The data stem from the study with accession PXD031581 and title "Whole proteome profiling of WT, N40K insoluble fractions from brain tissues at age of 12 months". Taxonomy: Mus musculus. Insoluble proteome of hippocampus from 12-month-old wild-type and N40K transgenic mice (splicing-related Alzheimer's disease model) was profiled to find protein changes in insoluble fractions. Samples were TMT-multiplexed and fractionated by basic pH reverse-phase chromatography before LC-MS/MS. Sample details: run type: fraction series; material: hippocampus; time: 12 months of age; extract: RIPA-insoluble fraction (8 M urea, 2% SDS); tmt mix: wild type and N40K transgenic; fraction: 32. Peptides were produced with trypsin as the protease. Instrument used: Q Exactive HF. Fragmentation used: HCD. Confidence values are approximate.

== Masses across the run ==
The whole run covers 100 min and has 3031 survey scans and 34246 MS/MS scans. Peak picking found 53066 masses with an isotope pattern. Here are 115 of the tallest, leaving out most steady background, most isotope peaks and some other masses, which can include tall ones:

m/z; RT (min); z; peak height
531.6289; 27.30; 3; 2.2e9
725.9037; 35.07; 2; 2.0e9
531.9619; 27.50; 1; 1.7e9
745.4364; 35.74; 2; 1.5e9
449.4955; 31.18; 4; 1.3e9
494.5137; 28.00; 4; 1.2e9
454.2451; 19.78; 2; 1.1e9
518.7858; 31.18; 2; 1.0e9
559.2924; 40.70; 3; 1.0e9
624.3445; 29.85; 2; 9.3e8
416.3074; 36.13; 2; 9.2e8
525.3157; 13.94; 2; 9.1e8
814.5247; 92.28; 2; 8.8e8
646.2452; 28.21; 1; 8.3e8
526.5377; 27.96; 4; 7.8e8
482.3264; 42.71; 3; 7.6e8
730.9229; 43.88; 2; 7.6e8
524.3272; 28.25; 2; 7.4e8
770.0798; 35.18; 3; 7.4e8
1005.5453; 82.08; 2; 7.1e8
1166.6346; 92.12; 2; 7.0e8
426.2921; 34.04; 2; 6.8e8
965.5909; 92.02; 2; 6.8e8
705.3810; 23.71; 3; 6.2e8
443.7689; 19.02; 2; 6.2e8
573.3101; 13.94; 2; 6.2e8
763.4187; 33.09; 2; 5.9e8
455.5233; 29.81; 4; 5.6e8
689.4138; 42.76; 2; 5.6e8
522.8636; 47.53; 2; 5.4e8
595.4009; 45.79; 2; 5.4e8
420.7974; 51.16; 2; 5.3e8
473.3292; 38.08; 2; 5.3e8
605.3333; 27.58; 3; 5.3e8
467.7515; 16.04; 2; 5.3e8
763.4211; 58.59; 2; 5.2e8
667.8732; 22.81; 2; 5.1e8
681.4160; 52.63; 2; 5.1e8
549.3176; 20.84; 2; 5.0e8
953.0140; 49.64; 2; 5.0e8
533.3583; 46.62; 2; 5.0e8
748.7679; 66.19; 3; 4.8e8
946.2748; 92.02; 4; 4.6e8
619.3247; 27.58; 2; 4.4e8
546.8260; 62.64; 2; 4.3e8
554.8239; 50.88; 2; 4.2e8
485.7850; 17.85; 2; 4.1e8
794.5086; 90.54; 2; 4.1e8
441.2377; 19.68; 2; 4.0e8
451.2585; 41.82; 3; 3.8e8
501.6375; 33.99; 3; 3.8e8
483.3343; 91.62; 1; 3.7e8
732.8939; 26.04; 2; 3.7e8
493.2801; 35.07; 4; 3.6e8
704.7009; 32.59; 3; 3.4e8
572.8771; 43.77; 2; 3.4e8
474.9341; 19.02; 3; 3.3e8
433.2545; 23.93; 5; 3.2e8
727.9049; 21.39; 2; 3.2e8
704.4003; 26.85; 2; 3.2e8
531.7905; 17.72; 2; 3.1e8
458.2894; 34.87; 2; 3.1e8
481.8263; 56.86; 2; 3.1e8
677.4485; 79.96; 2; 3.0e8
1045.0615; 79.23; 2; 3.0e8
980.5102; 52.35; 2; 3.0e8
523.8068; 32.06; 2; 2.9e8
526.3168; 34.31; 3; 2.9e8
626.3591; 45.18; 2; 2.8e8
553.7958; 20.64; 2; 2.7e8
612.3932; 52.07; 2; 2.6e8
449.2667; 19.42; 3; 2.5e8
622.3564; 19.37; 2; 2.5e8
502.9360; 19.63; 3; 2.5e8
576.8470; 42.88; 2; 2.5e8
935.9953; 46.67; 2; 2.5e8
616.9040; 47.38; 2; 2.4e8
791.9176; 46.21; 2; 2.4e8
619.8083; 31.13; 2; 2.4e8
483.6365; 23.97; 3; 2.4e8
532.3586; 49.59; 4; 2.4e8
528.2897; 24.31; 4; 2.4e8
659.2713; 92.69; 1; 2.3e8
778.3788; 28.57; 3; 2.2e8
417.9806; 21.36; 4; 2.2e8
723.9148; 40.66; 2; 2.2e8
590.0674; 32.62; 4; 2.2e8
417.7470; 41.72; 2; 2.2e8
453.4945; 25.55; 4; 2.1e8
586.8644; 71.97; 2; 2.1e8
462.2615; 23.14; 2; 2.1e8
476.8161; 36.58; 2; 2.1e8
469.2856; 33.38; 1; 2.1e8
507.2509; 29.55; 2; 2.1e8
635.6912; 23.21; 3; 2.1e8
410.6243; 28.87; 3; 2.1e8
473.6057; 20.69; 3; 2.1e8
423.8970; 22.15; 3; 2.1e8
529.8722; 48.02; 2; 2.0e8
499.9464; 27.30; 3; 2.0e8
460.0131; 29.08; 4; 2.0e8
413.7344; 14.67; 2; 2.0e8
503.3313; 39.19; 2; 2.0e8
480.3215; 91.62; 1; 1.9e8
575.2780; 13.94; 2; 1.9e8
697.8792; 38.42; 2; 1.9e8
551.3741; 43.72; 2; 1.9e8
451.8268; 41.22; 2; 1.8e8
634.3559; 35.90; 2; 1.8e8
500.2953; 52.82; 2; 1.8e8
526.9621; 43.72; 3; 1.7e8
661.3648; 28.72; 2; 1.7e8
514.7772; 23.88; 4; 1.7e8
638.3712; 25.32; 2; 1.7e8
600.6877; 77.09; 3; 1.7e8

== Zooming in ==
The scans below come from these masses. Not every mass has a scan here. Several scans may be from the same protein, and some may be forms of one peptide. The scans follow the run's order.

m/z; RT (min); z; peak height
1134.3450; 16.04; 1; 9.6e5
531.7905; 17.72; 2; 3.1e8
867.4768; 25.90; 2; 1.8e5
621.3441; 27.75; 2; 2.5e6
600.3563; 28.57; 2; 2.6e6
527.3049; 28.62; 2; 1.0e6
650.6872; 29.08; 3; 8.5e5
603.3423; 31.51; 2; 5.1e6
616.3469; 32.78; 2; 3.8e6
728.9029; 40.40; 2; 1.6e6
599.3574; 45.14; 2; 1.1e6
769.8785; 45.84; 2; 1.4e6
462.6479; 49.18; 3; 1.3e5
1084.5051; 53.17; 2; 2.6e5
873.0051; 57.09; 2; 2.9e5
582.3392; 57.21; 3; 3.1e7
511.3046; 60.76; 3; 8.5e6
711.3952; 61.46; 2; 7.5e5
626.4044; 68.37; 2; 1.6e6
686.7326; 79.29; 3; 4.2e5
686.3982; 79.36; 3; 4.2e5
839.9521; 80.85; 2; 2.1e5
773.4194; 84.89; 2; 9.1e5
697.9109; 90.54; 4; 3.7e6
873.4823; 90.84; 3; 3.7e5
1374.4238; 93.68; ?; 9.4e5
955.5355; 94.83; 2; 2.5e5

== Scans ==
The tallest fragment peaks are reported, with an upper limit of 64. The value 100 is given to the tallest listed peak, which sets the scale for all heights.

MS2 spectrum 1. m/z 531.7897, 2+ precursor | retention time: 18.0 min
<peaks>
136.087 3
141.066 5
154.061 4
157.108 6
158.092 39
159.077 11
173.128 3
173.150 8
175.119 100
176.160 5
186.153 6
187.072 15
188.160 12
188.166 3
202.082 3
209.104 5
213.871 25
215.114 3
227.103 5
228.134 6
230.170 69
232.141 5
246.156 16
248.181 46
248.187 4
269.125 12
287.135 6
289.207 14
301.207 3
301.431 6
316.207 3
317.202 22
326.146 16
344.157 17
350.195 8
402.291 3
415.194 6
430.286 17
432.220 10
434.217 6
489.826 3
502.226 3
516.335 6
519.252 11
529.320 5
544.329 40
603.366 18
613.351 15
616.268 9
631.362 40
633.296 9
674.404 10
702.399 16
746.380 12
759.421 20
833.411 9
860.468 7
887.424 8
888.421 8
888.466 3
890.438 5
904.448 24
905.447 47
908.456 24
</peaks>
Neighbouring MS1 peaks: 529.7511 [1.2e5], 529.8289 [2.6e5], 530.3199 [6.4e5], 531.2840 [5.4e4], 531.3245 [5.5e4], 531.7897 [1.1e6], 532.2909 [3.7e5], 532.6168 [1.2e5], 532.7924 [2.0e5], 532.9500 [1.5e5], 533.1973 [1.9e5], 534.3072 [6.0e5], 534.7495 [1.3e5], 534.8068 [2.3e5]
Fragment annotation:
- y1 +R, 175.12
- y4 +AGE, 432.22
- y5 +S, 519.25
- y6 +N, 633.30
- y7 +L, 746.38
- b1 +[TMT6plex]-S, 317.20
- b2 +L, 430.29
- b3 +N, 544.33
- b4 +S, 631.36
- b5 +A, 702.40
- b6 +G, 759.42
- b7 +E, 888.47
- y1-H2O, 157.11
- y1-NH3, 158.09
- y2-NH3, 287.14
- y3-NH3, 344.16
- y4-NH3, 415.19
- y5-NH3, 502.23
- y6-NH3, 616.27
- b4-H2O, 613.35
- a1, 289.21
- a2, 402.29
- a3, 516.34
- a4, 603.37
- a5, 674.40
- a7, 860.47
- int SA-H2O, 141.07
- int SA, 159.08
- int GE, 187.07
- int NS, 202.08
- int LN, 228.13
- cleaved tag, 230.17
Call: [TMT6plex]-SLNSAGER [99%]

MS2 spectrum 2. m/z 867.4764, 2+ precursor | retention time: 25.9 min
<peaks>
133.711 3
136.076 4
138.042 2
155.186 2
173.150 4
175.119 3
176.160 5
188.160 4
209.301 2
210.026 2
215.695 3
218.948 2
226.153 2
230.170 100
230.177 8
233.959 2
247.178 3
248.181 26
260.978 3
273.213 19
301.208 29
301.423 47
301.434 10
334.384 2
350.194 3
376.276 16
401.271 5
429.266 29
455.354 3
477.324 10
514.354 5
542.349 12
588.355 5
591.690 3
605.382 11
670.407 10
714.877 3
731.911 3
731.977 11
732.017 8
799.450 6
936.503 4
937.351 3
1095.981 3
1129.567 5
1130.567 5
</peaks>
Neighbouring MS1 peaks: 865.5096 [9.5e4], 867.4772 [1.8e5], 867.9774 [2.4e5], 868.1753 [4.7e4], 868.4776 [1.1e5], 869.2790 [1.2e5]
Fragment annotation:
- y1 +K[TMT6plex], 376.28
- y2 +T, 477.32
- y3 +Q, 605.38
- b1 +[TMT6plex]-A, 301.21
- b2 +Q, 429.27
- b3 +L, 542.35
- b4 +Q, 670.41
- b5 +E, 799.45
- b8 +SQD, 1129.57
- y3-NH3, 588.36
- a1, 273.21
- a2, 401.27
- a3, 514.35
- cleaved tag, 230.17
- b8 M+1, 1130.57
Call: [TMT6plex]-AQLQESQDQTK[TMT6plex] [99%]

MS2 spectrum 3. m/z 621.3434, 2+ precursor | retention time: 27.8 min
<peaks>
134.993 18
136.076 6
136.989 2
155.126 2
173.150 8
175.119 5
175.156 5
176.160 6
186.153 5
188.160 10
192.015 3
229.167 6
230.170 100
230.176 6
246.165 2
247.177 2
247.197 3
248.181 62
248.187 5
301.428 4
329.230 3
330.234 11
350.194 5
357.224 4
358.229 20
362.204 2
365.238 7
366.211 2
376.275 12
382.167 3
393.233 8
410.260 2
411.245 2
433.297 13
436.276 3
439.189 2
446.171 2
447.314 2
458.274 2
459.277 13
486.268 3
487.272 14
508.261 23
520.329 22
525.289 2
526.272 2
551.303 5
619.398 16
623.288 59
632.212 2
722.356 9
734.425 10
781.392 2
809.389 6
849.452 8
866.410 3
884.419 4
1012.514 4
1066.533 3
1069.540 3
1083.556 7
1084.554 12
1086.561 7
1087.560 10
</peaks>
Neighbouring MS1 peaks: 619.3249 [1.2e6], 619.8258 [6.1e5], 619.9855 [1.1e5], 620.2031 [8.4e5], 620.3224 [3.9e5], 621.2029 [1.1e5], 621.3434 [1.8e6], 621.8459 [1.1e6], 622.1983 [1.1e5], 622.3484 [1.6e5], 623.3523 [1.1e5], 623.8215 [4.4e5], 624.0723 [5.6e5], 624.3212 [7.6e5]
Fragment annotation:
- y1 +K[TMT6plex], 376.28
- y2 +G, 433.30
- y3 +S, 520.33
- y4 +V, 619.40
- y5 +D, 734.43
- y6 +D, 849.45
- b1 +[TMT6plex]-Y, 393.23
- b2 +D, 508.26
- b3 +D, 623.29
- b4 +V, 722.36
- b5 +S, 809.39
- b6 +G, 866.41
- a1, 365.24
- a5, 781.39
- imm(Y), 136.08
- cleaved tag, 230.17
Call: [TMT6plex]-YDDVSGK[TMT6plex] [99%]

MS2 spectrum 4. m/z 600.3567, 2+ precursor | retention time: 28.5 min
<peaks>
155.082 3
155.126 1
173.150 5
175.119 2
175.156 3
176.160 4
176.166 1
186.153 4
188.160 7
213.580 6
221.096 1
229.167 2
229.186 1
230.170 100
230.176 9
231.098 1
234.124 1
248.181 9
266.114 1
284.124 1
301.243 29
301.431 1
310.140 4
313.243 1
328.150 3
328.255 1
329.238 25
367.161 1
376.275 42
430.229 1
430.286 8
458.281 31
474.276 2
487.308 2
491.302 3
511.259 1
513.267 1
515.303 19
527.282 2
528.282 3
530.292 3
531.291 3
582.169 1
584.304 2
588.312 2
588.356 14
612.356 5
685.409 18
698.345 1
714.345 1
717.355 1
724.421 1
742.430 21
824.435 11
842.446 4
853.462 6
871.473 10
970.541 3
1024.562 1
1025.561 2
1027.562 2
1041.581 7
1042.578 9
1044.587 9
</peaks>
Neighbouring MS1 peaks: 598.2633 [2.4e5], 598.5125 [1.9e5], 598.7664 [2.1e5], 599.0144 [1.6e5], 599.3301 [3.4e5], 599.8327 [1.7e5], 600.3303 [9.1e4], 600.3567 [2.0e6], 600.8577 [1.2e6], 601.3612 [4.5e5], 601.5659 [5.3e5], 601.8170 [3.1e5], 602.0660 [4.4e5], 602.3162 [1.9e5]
Fragment annotation:
- y1 +K[TMT6plex], 376.28
- y2 +D, 491.30
- y3 +P, 588.36
- y4 +P, 685.41
- y5 +G, 742.43
- y6 +E, 871.47
- b1 +[TMT6plex]-V, 329.24
- b2 +E, 458.28
- b3 +G, 515.30
- b4 +P, 612.36
- b6 +PD, 824.44
- y2-NH3, 474.28
- y5-H2O, 724.42
- y6-H2O, 853.46
- a1, 301.24
- a2, 430.29
- a3, 487.31
- int GP, 155.08
- int EGP-H2O, 266.11
- int EGP, 284.12
- int PPD, 310.14
- int GPPD, 367.16
- cleaved tag, 230.17
Call: [TMT6plex]-VEGPPDK[TMT6plex] [99%]

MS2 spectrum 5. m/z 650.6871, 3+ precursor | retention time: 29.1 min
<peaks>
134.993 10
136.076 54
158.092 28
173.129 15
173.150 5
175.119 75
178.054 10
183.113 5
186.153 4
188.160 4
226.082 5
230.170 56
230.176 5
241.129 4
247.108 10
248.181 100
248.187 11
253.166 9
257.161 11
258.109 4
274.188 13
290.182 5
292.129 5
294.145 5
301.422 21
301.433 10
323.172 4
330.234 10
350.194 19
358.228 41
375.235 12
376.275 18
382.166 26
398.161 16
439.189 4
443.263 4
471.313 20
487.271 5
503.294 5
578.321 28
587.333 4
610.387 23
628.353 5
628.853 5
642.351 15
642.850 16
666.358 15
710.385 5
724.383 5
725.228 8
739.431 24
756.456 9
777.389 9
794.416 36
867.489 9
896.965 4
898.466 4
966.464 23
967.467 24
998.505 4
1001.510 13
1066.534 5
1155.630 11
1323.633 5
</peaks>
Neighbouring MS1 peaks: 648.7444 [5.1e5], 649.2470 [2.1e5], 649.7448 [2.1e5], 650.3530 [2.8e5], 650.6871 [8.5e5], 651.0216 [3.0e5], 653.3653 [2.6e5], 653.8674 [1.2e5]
Fragment annotation:
- y1 +R, 175.12
- y2 +V, 274.19
- y3 +T, 375.24
- y4 +Q, 503.29
- y5 +Y, 666.36
- y6 +Q, 794.42
- y8 +GD, 966.46
- b1 +[TMT6plex]-Q, 358.23
- b2 +L, 471.31
- b4 +RE, 756.46
- b8, 1155.63
- b8++, 578.32
- b9++ +Q, 642.35
- y1-NH3, 158.09
- y2-NH3, 257.16
- y6-NH3, 777.39
- b3-NH3, 610.39
- b4-NH3, 739.43
- b5-NH3, 867.49
- a1, 330.23
- int EQ, 258.11
- int QY, 292.13
- imm(Y), 136.08
- cleaved tag, 230.17
- b9++ M+1, 642.85
- y8 M+1, 967.47
Call: [TMT6plex]-QLREQVGDQYQTVR at M+1 [99%]

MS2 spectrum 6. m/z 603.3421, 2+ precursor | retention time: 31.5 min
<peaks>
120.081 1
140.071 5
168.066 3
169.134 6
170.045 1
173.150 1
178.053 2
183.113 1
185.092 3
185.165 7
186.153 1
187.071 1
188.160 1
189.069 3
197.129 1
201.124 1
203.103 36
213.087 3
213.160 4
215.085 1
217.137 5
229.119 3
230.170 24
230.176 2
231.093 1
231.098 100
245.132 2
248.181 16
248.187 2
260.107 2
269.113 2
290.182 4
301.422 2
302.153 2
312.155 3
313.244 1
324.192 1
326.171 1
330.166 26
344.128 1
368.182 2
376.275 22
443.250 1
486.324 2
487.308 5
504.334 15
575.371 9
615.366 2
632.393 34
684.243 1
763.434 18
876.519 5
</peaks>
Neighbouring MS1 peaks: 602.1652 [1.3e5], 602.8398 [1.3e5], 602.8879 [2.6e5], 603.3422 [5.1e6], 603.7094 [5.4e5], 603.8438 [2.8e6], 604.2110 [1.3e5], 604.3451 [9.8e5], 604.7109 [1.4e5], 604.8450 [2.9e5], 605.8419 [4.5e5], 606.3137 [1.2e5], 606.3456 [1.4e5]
Fragment annotation:
- y1 +K[TMT6plex], 376.28
- y2 +Q, 504.33
- y3 +A, 575.37
- y4 +G, 632.39
- y5 +M, 763.43
- y6 +L, 876.52
- b2 +TE, 231.10
- b3 +V, 330.17
- b4 +L, 443.25
- y2-H2O, 486.32
- y2-NH3, 487.31
- y4-NH3, 615.37
- b2-H2O, 213.09
- b3-H2O, 312.16
- a2, 203.10
- int VL-CO, 185.17
- int MG, 189.07
- int EV-CO, 201.12
- int VL, 213.16
- int LM-CO, 217.14
- int EV, 229.12
- int LM, 245.13
- int MGA, 260.11
- int LMG, 302.15
- cleaved tag, 230.17
Call: TEVLMGAQK[TMT6plex] [99%]

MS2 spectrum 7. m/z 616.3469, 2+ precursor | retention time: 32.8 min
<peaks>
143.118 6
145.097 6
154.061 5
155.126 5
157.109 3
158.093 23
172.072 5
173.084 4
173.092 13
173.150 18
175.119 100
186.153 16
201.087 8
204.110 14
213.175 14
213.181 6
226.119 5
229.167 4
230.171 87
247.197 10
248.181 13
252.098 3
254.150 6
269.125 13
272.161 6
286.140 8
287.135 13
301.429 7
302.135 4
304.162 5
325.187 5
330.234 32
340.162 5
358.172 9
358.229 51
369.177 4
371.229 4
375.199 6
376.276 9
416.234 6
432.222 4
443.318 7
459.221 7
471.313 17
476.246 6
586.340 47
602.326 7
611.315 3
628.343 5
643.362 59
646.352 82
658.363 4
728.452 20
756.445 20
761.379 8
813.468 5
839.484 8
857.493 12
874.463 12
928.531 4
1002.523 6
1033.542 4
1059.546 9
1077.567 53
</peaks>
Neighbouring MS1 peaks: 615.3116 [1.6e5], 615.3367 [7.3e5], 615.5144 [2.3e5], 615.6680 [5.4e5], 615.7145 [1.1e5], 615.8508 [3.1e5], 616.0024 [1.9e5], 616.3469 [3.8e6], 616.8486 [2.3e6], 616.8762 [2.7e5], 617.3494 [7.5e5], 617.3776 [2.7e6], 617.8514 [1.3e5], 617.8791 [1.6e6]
Fragment annotation:
- y1 +R, 175.12
- y2 +E, 304.16
- y3 +A, 375.20
- y4 +T, 476.25
- y6 +GI, 646.35
- y7 +D, 761.38
- y8 +L, 874.46
- b1 +[TMT6plex]-Q, 358.23
- b2 +L, 471.31
- b3 +D, 586.34
- b4 +G, 643.36
- b5 +I, 756.45
- b6 +T, 857.49
- b7 +A, 928.53
- y1-H2O, 157.11
- y1-NH3, 158.09
- y2-NH3, 287.14
- y3-NH3, 358.17
- y4-NH3, 459.22
- y6-H2O, 628.34
- b6-H2O, 839.48
- a1, 330.23
- a2, 443.32
- a5, 728.45
- int TA-CO, 145.10
- int TA, 173.09
- int AE, 201.09
- int GIT-H2O, 254.15
- int GIT, 272.16
- int LDG, 286.14
- int TAE, 302.14
- cleaved tag, 230.17
Call: [TMT6plex]-QLDGITAER [99%]

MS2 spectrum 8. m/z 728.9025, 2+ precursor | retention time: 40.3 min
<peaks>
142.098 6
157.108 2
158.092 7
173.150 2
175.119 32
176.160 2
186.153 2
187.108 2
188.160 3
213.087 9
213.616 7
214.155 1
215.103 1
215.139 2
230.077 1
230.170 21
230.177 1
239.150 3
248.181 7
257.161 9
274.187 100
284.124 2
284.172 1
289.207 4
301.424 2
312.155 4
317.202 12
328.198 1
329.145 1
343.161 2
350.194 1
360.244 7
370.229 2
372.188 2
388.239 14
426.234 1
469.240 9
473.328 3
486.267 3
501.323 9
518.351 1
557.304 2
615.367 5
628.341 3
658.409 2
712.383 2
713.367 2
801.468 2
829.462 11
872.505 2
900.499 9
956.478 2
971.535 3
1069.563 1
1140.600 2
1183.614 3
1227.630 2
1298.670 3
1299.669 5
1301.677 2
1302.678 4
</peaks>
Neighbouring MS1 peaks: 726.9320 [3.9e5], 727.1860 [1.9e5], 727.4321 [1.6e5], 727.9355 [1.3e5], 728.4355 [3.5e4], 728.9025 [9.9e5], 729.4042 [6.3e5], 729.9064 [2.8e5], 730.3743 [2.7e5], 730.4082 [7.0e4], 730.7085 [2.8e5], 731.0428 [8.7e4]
Fragment annotation:
- y1 +R, 175.12
- y2 +V, 274.19
- y4 +PD, 486.27
- y5 +A, 557.30
- y6 +A, 628.34
- y9 +NDV, 956.48
- y10 +L, 1069.56
- y11 +A, 1140.60
- b1 +[TMT6plex]-S, 317.20
- b2 +A, 388.24
- b3 +L, 501.32
- b4 +N, 615.37
- b6 +DV, 829.46
- b7 +A, 900.50
- b8 +A, 971.54
- b10 +PD, 1183.61
- y1-H2O, 157.11
- y1-NH3, 158.09
- y2-NH3, 257.16
- y3-NH3, 372.19
- y4-NH3, 469.24
- b2-H2O, 370.23
- b5-H2O, 712.38
- b5-NH3, 713.37
- a1, 289.21
- a2, 360.24
- a3, 473.33
- a6, 801.47
- a7, 872.51
- int DV-CO, 187.11
- int PD, 213.09
- int DV, 215.10
- int ND, 230.08
- int APD, 284.12
- int PDV, 312.16
- int NDV, 329.15
- int LND, 343.16
- cleaved tag, 230.17
Call: [TMT6plex]-SALNDVAAPDVR [99%]

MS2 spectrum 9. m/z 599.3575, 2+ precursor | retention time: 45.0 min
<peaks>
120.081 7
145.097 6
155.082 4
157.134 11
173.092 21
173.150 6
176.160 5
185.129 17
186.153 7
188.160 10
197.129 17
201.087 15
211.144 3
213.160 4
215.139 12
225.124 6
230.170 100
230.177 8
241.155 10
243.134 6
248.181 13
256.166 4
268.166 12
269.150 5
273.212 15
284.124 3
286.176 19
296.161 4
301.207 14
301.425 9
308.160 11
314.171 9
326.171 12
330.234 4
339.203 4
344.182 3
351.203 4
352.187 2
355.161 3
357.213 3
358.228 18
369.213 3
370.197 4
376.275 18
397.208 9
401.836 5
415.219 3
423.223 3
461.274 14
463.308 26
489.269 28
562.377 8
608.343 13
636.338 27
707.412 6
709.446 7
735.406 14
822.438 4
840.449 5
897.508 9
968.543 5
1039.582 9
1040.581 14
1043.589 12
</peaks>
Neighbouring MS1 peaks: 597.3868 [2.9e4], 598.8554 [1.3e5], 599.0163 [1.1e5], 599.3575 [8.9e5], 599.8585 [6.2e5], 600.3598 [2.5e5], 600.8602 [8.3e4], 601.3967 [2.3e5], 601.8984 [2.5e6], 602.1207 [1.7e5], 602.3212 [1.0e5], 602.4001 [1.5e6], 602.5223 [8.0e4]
Fragment annotation:
- y1 +K[TMT6plex], 376.28
- y2 +S, 463.31
- y3 +V, 562.38
- y4 +F, 709.45
- y6 +GM, 897.51
- b1 +[TMT6plex]-A, 301.21
- b2 +G, 358.23
- b3 +M, 489.27
- b4 +F, 636.34
- b5 +V, 735.41
- b6 +S, 822.44
- a1, 273.21
- a2, 330.23
- a3, 461.27
- a4, 608.34
- a5, 707.41
- imm(F), 120.08
- cleaved tag, 230.17
Call: [TMT6plex]-AGMFVSK[TMT6plex] [99%]

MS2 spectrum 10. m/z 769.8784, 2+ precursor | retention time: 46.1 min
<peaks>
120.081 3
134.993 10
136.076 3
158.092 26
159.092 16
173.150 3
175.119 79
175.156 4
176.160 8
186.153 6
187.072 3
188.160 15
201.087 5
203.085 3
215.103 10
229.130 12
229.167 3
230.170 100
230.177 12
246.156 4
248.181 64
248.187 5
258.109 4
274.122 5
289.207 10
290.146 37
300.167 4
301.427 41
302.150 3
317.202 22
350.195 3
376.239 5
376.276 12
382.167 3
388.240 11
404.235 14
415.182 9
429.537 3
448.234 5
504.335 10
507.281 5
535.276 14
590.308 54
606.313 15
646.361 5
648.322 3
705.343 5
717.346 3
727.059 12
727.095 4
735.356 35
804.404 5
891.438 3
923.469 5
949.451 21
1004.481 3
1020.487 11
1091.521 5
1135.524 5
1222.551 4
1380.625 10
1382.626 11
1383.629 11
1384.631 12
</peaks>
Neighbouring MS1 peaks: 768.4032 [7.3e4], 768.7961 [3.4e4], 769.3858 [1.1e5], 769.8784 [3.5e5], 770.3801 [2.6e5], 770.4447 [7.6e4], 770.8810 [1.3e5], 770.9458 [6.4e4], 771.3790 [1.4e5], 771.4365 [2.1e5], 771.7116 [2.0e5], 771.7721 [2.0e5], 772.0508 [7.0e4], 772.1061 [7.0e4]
Fragment annotation:
- y1 +R, 175.12
- y2 +D, 290.15
- b1 +[TMT6plex]-S, 317.20
- b2 +A, 388.24
- b4 +ME, 648.32
- b5 +G, 705.34
- y1-NH3, 158.09
- a1, 289.21
- int GPF, 302.15
- int IADD, 415.18
- imm(F), 120.08
- cleaved tag, 230.17
Call: [TMT6plex]-SAMEGPFIADDR at M+1 [30%] or [TMT6plex]-SMSSLQDDRDR [25%]

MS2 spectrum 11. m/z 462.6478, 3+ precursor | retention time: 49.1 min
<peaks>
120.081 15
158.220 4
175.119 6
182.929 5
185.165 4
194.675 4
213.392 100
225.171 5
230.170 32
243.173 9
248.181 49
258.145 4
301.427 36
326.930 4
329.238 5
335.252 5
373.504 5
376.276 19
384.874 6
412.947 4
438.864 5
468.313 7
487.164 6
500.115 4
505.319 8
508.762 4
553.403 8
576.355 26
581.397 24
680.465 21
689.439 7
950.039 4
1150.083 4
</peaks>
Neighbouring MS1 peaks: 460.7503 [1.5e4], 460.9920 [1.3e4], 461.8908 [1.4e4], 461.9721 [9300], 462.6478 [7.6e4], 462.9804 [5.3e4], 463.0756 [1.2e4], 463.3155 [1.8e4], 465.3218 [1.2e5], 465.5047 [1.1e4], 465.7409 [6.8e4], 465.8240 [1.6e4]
Fragment annotation:
- y1 +K[TMT6plex], 376.28
- y2 +E, 505.32
- y3 +A, 576.36
- y4 +I, 689.44
- b1 +[TMT6plex]-V, 329.24
- b2++ +R, 243.17
- b2-NH3, 468.31
- b3-NH3, 581.40
- b4-NH3, 680.47
- cleaved tag, 230.17
Call: [TMT6plex]-VRLVIAEK[TMT6plex] [95%]

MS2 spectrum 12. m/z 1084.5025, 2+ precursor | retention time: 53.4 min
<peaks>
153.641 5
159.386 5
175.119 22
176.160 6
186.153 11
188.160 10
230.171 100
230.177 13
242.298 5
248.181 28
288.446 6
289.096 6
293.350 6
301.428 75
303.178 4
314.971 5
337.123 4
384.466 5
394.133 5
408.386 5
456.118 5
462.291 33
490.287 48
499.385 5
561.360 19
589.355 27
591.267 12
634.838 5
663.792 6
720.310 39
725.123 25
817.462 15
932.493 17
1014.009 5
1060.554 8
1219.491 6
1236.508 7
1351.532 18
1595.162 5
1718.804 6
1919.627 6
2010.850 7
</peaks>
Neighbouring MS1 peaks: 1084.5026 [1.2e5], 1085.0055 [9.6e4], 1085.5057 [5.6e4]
Fragment annotation:
- y1 +R, 175.12
- y3 +GA, 303.18
- y5 +C[Carbamidomethyl]Q, 591.27
- y6 +E, 720.31
- y10, 1236.51
- y11 +D, 1351.53
- b2 +[TMT6plex]-PY, 490.29
- b3 +V, 589.36
- b5 +LD, 817.46
- b6 +D, 932.49
- b7 +Q, 1060.55
- y10-NH3, 1219.49
- a2, 462.29
- a3, 561.36
- int C[Carbamidomethyl]Q, 289.10
- cleaved tag, 230.17
Call: [TMT6plex]-PYVLDDQLC[Carbamidomethyl]DEC[Carbamidomethyl]QGAR [99%]

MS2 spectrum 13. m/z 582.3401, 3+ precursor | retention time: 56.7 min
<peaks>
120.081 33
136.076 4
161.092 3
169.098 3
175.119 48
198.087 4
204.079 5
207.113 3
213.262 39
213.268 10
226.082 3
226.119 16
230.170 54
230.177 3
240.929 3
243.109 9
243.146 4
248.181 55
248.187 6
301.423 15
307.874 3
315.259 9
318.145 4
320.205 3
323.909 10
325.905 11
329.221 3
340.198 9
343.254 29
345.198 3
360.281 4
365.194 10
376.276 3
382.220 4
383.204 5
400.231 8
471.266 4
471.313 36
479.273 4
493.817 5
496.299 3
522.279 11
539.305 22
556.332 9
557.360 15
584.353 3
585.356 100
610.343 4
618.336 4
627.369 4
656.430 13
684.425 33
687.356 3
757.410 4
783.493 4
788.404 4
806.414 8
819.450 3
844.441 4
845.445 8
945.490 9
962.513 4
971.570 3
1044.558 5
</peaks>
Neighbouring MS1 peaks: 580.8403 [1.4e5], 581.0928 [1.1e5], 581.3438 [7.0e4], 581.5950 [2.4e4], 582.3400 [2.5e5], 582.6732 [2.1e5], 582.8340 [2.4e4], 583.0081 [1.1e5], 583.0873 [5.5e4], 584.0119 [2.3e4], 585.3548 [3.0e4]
Fragment annotation:
- y1 +R, 175.12
- y4 +PQR, 556.33
- y5 +A, 627.37
- y8 +TSF, 962.51
- b1 +[TMT6plex]-I, 343.25
- b2 +Q, 471.31
- b3 +N, 585.36
- b4 +V, 684.43
- b5 +V, 783.49
- b7 +TS, 971.57
- y4-NH3, 539.31
- y5-NH3, 610.34
- y6-NH3, 757.41
- y7-NH3, 844.44
- y8-NH3, 945.49
- y9-NH3, 1044.56
- a1, 315.26
- a3, 557.36
- a4, 656.43
- int AP, 169.10
- int PQ, 226.12
- int QN, 243.11
- int PQR, 382.22
- imm(F), 120.08
- cleaved tag, 230.17
Call: [TMT6plex]-IQNVVTSFAPQRR [99%]

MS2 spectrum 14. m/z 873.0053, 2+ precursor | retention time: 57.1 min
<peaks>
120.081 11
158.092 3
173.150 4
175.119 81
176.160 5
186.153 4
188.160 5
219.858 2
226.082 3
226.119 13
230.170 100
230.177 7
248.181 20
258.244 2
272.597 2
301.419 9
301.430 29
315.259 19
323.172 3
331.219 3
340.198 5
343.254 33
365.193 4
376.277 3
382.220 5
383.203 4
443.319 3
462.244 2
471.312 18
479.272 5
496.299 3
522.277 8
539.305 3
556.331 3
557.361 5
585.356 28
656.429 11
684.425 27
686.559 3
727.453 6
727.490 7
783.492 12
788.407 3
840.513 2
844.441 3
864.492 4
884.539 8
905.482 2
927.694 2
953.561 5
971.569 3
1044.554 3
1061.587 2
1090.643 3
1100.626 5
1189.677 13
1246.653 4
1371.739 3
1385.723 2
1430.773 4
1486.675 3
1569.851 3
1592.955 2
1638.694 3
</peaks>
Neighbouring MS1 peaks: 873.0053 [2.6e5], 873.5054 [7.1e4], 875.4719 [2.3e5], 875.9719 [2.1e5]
Same neutral mass as scan 13, at another charge and at about the same time. Shared peaks include that scan's b1, b2, b3, b4, b5, b7, y1 and y4.
Fragment annotation:
- y1 +R, 175.12
- y2 +R, 331.22
- y4 +PQ, 556.33
- y9, 1061.59
- b1 +[TMT6plex]-I, 343.25
- b2 +Q, 471.31
- b3 +N, 585.36
- b4 +V, 684.43
- b5 +V, 783.49
- b6 +T, 884.54
- b7 +S, 971.57
- b9 +FA, 1189.68
- y1-NH3, 158.09
- y4-NH3, 539.31
- y7-NH3, 844.44
- y9-NH3, 1044.55
- y12-NH3, 1385.72
- b7-H2O, 953.56
- b8-H2O, 1100.63
- a1, 315.26
- a2, 443.32
- a3, 557.36
- a4, 656.43
- p-NH3++, 864.49
- int PQ, 226.12
- int PQR, 382.22
- imm(F), 120.08
- cleaved tag, 230.17
Call: [TMT6plex]-IQNVVTSFAPQRR [99%]

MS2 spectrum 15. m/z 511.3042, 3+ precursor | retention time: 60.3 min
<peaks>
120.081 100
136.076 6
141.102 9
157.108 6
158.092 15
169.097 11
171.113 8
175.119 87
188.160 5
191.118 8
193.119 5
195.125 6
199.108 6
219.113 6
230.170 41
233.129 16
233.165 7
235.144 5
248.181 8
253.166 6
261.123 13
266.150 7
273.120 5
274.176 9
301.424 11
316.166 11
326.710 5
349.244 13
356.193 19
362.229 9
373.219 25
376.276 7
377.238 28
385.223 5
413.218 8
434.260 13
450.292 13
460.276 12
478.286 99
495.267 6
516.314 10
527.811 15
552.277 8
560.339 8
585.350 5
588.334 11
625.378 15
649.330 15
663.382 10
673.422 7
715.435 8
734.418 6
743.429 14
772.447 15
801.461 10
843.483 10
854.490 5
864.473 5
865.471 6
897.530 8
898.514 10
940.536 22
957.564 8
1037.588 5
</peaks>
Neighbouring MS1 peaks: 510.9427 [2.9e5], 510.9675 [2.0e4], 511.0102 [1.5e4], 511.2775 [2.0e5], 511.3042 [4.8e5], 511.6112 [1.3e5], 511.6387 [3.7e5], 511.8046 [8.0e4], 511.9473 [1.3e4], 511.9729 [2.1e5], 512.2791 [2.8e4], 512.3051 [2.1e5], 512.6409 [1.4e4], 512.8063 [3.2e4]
Fragment annotation:
- y1 +R, 175.12
- y3 +PT, 373.22
- y8, 957.56
- y9++ +P, 527.81
- b1 +[TMT6plex]-F, 377.24
- b2 +T, 478.29
- b5 +PPA, 743.43
- y1-H2O, 157.11
- y1-NH3, 158.09
- y3-NH3, 356.19
- y5-NH3, 625.38
- y6-NH3, 772.45
- y7-NH3, 843.48
- y8-NH3, 940.54
- y9-NH3, 1037.59
- b2-H2O, 460.28
- a1, 349.24
- a2, 450.29
- a5, 715.44
- int PA-CO, 141.10
- int PA, 169.10
- int TP-CO, 171.11
- int AF-CO, 191.12
- int TP, 199.11
- int AF, 219.11
- int PPA, 266.15
- int PAF, 316.17
- int PPAF, 413.22
- int PAFIR, 585.35
- imm(F), 120.08
- cleaved tag, 230.17
Call: [TMT6plex]-FTPPAFIRPTR [99%]

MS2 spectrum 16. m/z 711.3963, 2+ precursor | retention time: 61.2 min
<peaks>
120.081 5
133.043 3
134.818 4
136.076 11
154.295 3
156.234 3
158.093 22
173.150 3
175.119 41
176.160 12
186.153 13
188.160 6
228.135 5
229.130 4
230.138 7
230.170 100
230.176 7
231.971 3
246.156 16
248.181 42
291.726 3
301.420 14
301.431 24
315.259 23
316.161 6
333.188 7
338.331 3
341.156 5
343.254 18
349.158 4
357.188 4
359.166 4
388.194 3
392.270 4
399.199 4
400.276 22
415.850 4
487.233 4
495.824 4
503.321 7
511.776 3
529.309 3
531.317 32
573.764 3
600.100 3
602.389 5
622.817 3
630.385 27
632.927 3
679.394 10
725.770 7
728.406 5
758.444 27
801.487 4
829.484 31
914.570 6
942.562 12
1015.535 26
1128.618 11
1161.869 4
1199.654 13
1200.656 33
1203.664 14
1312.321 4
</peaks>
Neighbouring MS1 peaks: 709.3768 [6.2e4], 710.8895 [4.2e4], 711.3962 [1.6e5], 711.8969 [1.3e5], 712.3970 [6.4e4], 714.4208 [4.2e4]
Fragment annotation:
- y1 +R, 175.12
- y2 +A, 246.16
- y3 +S, 333.19
- b1 +[TMT6plex]-L, 343.25
- b2 +G, 400.28
- b3 +M, 531.32
- b4 +V, 630.39
- b5 +Q, 758.44
- b6 +A, 829.48
- b7 +I, 942.56
- y1-NH3, 158.09
- y2-NH3, 229.13
- y3-NH3, 316.16
- y5-CH4SO, 529.31
- y7-CH4SO, 728.41
- y7-NH3++, 388.19
- y10-CH4SO, 1015.54
- a1, 315.26
- a3, 503.32
- a4, 602.39
- a6, 801.49
- a7, 914.57
- p-CH4SO++, 679.39
- cleaved tag, 230.17
Call: [TMT6plex]-LGMVQAIM[Oxidation]SAR [99%]

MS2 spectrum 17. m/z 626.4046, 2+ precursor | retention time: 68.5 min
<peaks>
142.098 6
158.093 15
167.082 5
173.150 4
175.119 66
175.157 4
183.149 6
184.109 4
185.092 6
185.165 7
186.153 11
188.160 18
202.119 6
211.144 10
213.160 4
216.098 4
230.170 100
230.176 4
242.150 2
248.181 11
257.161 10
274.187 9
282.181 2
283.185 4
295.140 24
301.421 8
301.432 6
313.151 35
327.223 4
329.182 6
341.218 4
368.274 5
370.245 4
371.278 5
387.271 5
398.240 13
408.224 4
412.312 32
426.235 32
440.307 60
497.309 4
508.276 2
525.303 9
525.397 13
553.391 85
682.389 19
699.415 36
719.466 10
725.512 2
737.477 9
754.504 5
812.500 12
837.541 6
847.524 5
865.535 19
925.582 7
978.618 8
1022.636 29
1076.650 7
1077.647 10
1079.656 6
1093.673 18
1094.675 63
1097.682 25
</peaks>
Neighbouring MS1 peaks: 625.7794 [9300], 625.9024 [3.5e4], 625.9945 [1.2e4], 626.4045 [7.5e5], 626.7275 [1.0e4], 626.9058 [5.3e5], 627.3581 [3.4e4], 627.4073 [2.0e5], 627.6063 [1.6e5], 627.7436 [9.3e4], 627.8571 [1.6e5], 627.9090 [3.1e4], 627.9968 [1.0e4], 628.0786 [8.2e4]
Fragment annotation:
- y1 +R, 175.12
- y2 +V, 274.19
- y3 +L, 387.27
- y6 +PSQ, 699.42
- y7 +L, 812.50
- y8 +L, 925.58
- b1 +[TMT6plex]-P, 327.22
- b2 +L, 440.31
- b3 +L, 553.39
- b5 +PS, 737.48
- b6 +Q, 865.54
- b7 +L, 978.62
- y1-NH3, 158.09
- y2-NH3, 257.16
- y3-NH3, 370.25
- y6-NH3, 682.39
- y7-NH3++, 398.24
- b5-H2O, 719.47
- b6-H2O, 847.52
- a2, 412.31
- a3, 525.40
- a6, 837.54
- int PS-H2O, 167.08
- int LP-CO, 183.15
- int PS, 185.09
- int LV-CO, 185.17
- int LP, 211.14
- int LV, 213.16
- int SQ, 216.10
- int QL, 242.15
- int PSQ-H2O, 295.14
- int PSQ, 313.15
- int SQL, 329.18
- int QLV, 341.22
- int LPSQ, 426.24
- int PSQLV, 525.30
- cleaved tag, 230.17
Call: [TMT6plex]-PLLPSQLVR [99%]

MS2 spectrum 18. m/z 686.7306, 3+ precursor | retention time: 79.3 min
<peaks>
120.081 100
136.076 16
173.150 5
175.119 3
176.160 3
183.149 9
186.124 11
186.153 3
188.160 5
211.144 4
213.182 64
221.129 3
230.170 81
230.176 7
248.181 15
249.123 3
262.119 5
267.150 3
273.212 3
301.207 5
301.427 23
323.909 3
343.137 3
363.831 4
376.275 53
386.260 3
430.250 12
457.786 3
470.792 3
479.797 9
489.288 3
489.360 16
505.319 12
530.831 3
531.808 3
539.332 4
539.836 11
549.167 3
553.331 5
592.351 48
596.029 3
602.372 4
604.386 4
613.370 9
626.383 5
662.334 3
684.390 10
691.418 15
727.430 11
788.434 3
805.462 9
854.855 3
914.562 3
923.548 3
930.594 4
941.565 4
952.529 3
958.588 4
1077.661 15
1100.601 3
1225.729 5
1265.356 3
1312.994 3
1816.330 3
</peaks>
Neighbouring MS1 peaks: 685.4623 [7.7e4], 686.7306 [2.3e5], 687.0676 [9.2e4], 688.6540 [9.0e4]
Fragment annotation:
- y1 +K[TMT6plex], 376.28
- y2 +E, 505.32
- y3 +S, 592.35
- y4 +V, 691.42
- y5 +N, 805.46
- y6 +F, 952.53
- b7, 958.59
- b7++, 479.80
- b8++ +F, 553.33
- y5-NH3, 788.43
- b4-NH3, 626.38
- b5-NH3, 727.43
- b7-NH3, 941.57
- b7-H2O++, 470.79
- a7, 930.59
- int TF-CO, 221.13
- int TF, 249.12
- int FN, 262.12
- imm(F), 120.08
- cleaved tag, 230.17
Call: [TMT6plex]-GRISTLTFFNVSEK[TMT6plex] at M+1 [85%]

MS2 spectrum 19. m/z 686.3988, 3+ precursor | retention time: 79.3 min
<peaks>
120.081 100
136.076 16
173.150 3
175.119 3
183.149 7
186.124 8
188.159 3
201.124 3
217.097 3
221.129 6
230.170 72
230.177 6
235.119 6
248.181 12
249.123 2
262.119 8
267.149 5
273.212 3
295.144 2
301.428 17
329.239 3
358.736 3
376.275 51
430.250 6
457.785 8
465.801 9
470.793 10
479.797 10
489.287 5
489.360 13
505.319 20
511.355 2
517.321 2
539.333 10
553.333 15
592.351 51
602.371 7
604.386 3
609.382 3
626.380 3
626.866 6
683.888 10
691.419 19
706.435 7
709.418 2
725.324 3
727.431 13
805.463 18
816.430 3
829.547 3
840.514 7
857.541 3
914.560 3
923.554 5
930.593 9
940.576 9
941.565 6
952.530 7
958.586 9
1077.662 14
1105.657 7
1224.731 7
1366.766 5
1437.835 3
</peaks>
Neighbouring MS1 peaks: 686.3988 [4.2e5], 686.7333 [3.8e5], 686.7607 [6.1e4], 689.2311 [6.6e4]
Fragment annotation:
- y1 +K[TMT6plex], 376.28
- y2 +E, 505.32
- y3 +S, 592.35
- y4 +V, 691.42
- y5 +N, 805.46
- y6 +F, 952.53
- b6, 857.54
- b7 +T, 958.59
- b7++, 479.80
- b8 +F, 1105.66
- b8++, 553.33
- b9++ +F, 626.87
- b10 +N, 1366.77
- b10++, 683.89
- b4-NH3, 626.38
- b5-NH3, 727.43
- b6-NH3, 840.51
- b7-H2O, 940.58
- b7-NH3, 941.57
- b7-H2O++, 470.79
- a6, 829.55
- a7, 930.59
- a8, 1077.66
- int IS, 201.12
- int TF-CO, 221.13
- int TF, 249.12
- int FN, 262.12
- int FF-CO, 267.15
- int FF, 295.14
- imm(F), 120.08
- cleaved tag, 230.17
Call: [TMT6plex]-GRISTLTFFNVSEK[TMT6plex] [99%]

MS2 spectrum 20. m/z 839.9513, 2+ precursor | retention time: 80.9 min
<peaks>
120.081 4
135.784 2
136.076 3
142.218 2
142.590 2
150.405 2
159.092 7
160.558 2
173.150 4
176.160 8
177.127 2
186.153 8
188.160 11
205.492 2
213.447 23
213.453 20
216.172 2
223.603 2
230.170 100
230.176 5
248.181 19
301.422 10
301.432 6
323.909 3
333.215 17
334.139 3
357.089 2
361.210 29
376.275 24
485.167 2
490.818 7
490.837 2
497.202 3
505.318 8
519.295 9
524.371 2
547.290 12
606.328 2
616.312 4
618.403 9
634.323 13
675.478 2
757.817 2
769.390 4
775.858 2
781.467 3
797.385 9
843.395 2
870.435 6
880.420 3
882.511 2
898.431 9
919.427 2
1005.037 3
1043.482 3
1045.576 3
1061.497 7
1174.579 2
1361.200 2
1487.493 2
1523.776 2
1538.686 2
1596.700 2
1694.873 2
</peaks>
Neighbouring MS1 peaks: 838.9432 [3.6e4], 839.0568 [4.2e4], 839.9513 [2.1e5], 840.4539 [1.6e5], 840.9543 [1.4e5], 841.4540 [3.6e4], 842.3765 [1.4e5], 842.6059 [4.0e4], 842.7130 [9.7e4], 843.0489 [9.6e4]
Fragment annotation:
- y1 +K[TMT6plex], 376.28
- y2 +E, 505.32
- y3 +L, 618.40
- y4 +Y, 781.47
- y5 +T, 882.51
- y6 +Y, 1045.58
- b1 +[TMT6plex]-M, 361.21
- b2 +W, 547.29
- b3 +S, 634.32
- b4 +Y, 797.39
- b5 +T, 898.43
- b6 +Y, 1061.50
- b7 +L, 1174.58
- b3-H2O, 616.31
- b5-H2O, 880.42
- b6-H2O, 1043.48
- a1, 333.22
- a2, 519.30
- a3, 606.33
- a4, 769.39
- a5, 870.44
- imm(Y), 136.08
- imm(W), 159.09
- cleaved tag, 230.17
Call: [TMT6plex]-MWSYTYLEK[TMT6plex] [99%]

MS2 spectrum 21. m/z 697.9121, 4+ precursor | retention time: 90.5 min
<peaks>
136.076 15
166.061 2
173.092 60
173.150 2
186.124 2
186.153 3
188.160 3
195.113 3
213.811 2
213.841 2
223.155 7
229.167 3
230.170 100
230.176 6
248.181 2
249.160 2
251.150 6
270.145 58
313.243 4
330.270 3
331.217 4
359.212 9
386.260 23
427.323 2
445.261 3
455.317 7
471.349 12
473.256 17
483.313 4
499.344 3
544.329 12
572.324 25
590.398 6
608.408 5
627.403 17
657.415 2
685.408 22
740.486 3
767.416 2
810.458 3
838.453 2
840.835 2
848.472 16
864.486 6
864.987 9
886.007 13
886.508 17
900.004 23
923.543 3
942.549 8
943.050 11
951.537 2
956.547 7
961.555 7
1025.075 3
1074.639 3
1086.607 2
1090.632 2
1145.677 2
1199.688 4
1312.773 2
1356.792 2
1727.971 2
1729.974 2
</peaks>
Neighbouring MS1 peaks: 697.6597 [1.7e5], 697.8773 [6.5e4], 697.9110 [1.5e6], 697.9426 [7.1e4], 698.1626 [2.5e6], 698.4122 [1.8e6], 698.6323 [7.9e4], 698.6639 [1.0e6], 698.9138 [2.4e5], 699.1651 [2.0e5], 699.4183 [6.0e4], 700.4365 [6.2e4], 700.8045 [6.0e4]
Fragment annotation:
- y2 +PG, 173.09
- y3 +P, 270.15
- y4 +K[TMT6plex], 627.40
- y5 +L, 740.49
- b1 +[TMT6plex]-E, 359.21
- b2 +N, 473.26
- b3 +V, 572.32
- b4 +I, 685.41
- b5 +Y, 848.47
- b6 +I, 961.56
- b7 +L, 1074.64
- b8 +A, 1145.68
- b14, 1727.97
- b14++, 864.49
- b15++ +A, 900.00
- b16++ +I, 956.55
- b17++ +H, 1025.08
- b9-NH3, 1199.69
- a1, 331.22
- a2, 445.26
- a3, 544.33
- a4, 657.42
- int PP, 195.11
- int IH-CO, 223.16
- int IH, 251.15
- int K[TMT6plex]P-CO, 427.32
- int K[TMT6plex]P, 455.32
- int LK[TMT6plex], 471.35
- int HLK[TMT6plex], 608.41
- imm(Y), 136.08
- cleaved tag, 230.17
- b14++ M+1, 864.99
Call: [TMT6plex]-ENVIYILAARPNSGAIHLK[TMT6plex]PPG [99%]

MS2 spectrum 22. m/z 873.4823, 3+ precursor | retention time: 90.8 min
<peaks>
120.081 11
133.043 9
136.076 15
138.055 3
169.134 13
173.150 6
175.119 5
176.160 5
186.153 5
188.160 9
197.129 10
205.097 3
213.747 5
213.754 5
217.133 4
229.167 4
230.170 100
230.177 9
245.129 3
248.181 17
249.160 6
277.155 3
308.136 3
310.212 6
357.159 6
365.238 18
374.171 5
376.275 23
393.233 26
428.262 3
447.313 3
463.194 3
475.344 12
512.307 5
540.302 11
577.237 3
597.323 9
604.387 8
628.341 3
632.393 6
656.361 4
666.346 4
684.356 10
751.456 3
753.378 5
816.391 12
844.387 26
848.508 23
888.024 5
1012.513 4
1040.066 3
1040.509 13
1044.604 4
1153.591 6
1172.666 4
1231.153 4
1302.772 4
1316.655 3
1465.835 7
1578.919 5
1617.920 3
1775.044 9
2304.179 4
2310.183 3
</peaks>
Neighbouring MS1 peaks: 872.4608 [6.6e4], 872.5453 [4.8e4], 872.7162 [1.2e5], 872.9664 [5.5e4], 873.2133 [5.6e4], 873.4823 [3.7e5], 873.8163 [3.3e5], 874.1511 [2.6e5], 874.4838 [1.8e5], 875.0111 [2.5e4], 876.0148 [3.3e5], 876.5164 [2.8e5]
Fragment annotation:
- y1 +K[TMT6plex], 376.28
- y2 +V, 475.34
- y3 +E, 604.39
- y4 +F, 751.46
- y5 +P, 848.51
- y9, 1302.77
- y10 +Y, 1465.84
- y11 +I, 1578.92
- y13 +PV, 1775.04
- y13++, 888.02
- y16++ +GSC[Carbamidomethyl], 1040.07
- b1 +[TMT6plex]-Y, 393.23
- b2 +F, 540.30
- b3 +G, 597.32
- b4 +S, 684.36
- b5 +C[Carbamidomethyl], 844.39
- b7 +PV, 1040.51
- b8 +I, 1153.59
- b9 +Y, 1316.66
- y7-NH3, 1044.60
- y8-NH3, 1172.67
- b4-H2O, 666.35
- a1, 365.24
- a2, 512.31
- a4, 656.36
- a5, 816.39
- a7, 1012.51
- int PV-CO, 169.13
- int PV, 197.13
- int FG, 205.10
- int PF-CO, 217.13
- int PF, 245.13
- int IY-CO, 249.16
- int IY, 277.16
- int PVI, 310.21
- int C[Carbamidomethyl]PV, 357.16
- int PFE, 374.17
- imm(F), 120.08
- imm(C(cam)), 133.04
- imm(Y), 136.08
- cleaved tag, 230.17
Call: [TMT6plex]-YFGSC[Carbamidomethyl]PVIYIQGRPFEVK[TMT6plex] [99%]

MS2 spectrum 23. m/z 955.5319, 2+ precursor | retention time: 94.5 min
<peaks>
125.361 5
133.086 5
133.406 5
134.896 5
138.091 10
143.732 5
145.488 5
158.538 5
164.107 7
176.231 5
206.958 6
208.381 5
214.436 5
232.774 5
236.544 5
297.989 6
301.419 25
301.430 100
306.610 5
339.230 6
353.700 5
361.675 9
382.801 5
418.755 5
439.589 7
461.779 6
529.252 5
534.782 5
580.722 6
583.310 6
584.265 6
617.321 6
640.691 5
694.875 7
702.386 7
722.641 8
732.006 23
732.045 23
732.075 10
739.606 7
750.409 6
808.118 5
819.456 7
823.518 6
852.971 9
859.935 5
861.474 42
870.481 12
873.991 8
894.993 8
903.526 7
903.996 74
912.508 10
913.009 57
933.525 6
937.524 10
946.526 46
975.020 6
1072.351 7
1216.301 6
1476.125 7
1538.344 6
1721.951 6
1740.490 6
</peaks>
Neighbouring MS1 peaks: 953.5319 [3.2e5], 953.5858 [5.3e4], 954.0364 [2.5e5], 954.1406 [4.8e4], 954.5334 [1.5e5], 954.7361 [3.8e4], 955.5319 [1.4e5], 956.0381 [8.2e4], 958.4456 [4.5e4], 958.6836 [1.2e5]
Fragment annotation: none
Call: no peptide assigned

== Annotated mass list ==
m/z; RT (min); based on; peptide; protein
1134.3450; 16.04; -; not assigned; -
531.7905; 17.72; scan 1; [TMT6plex]-SLNSAGER; Lamb2
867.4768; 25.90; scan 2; [TMT6plex]-AQLQESQDQTK[TMT6plex]; Golgb1
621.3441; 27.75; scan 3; [TMT6plex]-YDDVSGK[TMT6plex]; Tenm4
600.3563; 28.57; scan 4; [TMT6plex]-VEGPPDK[TMT6plex]; Gdap1
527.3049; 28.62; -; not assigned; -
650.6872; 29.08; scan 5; [TMT6plex]-QLREQVGDQYQTVR at M+1; Lamb2
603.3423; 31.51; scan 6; TEVLMGAQK[TMT6plex]; Lamb2
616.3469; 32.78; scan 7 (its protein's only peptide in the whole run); [TMT6plex]-QLDGITAER; Krt75 (or a close relative), a contaminant (rests on one peptide)
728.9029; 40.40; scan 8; [TMT6plex]-SALNDVAAPDVR; Opcml
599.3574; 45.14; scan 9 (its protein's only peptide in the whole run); [TMT6plex]-AGMFVSK[TMT6plex]; Mars1 (rests on one peptide)
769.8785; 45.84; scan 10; [TMT6plex]-SAMEGPFIADDR at M+1 (only a guess); -
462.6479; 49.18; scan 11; [TMT6plex]-VRLVIAEK[TMT6plex]; Gdap1 (or a close relative)
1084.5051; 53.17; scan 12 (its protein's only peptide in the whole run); [TMT6plex]-PYVLDDQLC[Carbamidomethyl]DEC[Carbamidomethyl]QGAR; Cpeb4 (rests on one peptide)
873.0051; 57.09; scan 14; [TMT6plex]-IQNVVTSFAPQRR; Lamb2
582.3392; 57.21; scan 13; [TMT6plex]-IQNVVTSFAPQRR; Lamb2
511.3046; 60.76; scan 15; [TMT6plex]-FTPPAFIRPTR; Phf24
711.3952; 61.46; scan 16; [TMT6plex]-LGMVQAIM[Oxidation]SAR; Lamb2
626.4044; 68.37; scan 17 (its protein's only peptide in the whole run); [TMT6plex]-PLLPSQLVR; Ide (rests on one peptide)
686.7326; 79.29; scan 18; [TMT6plex]-GRISTLTFFNVSEK[TMT6plex] at M+1; Opcml
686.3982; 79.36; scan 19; [TMT6plex]-GRISTLTFFNVSEK[TMT6plex]; Opcml
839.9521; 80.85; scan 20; [TMT6plex]-MWSYTYLEK[TMT6plex]; Tenm4
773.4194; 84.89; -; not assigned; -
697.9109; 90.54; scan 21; [TMT6plex]-ENVIYILAARPNSGAIHLK[TMT6plex]PPG; Phf24
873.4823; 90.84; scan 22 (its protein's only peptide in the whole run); [TMT6plex]-YFGSC[Carbamidomethyl]PVIYIQGRPFEVK[TMT6plex]; Ythdc2 (rests on one peptide)
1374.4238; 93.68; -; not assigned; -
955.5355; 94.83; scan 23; not assigned; -

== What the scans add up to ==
- Scans 1, 5, 6, 13, 14 and 16: 5 peptides of Laminin subunit beta-2 (Lamb2, Q61292). These scans cover residues 111-123, 1239-1249, 1369-1377, 1653-1660 and 1702-1715 of its 1799 residues.
- Scans 3 and 20: 2 peptides of Teneurin-4 (Tenm4, Q3UHK6). These scans cover residues 1925-1933 and 2112-2118 of its 2771 residues.
- Scans 4 and 11: 2 peptides of Ganglioside-induced differentiation-associated protein 1 (Gdap1, O88741). These scans cover residues 16-22 and 40-47 of its 358 residues. 1 of the peptides could also come from a close relative.
- Scans 8, 18 and 19: 2 peptides of Opioid binding protein/cell adhesion molecule-like (Opcml, G5E8G3). These scans cover residues 203-214 and 276-289 of its 345 residues.
- Scans 15 and 21: 2 peptides of PHD finger protein 24 (Phf24, Q80TL4). These scans cover residues 99-109 and 379-400 of its 400 residues.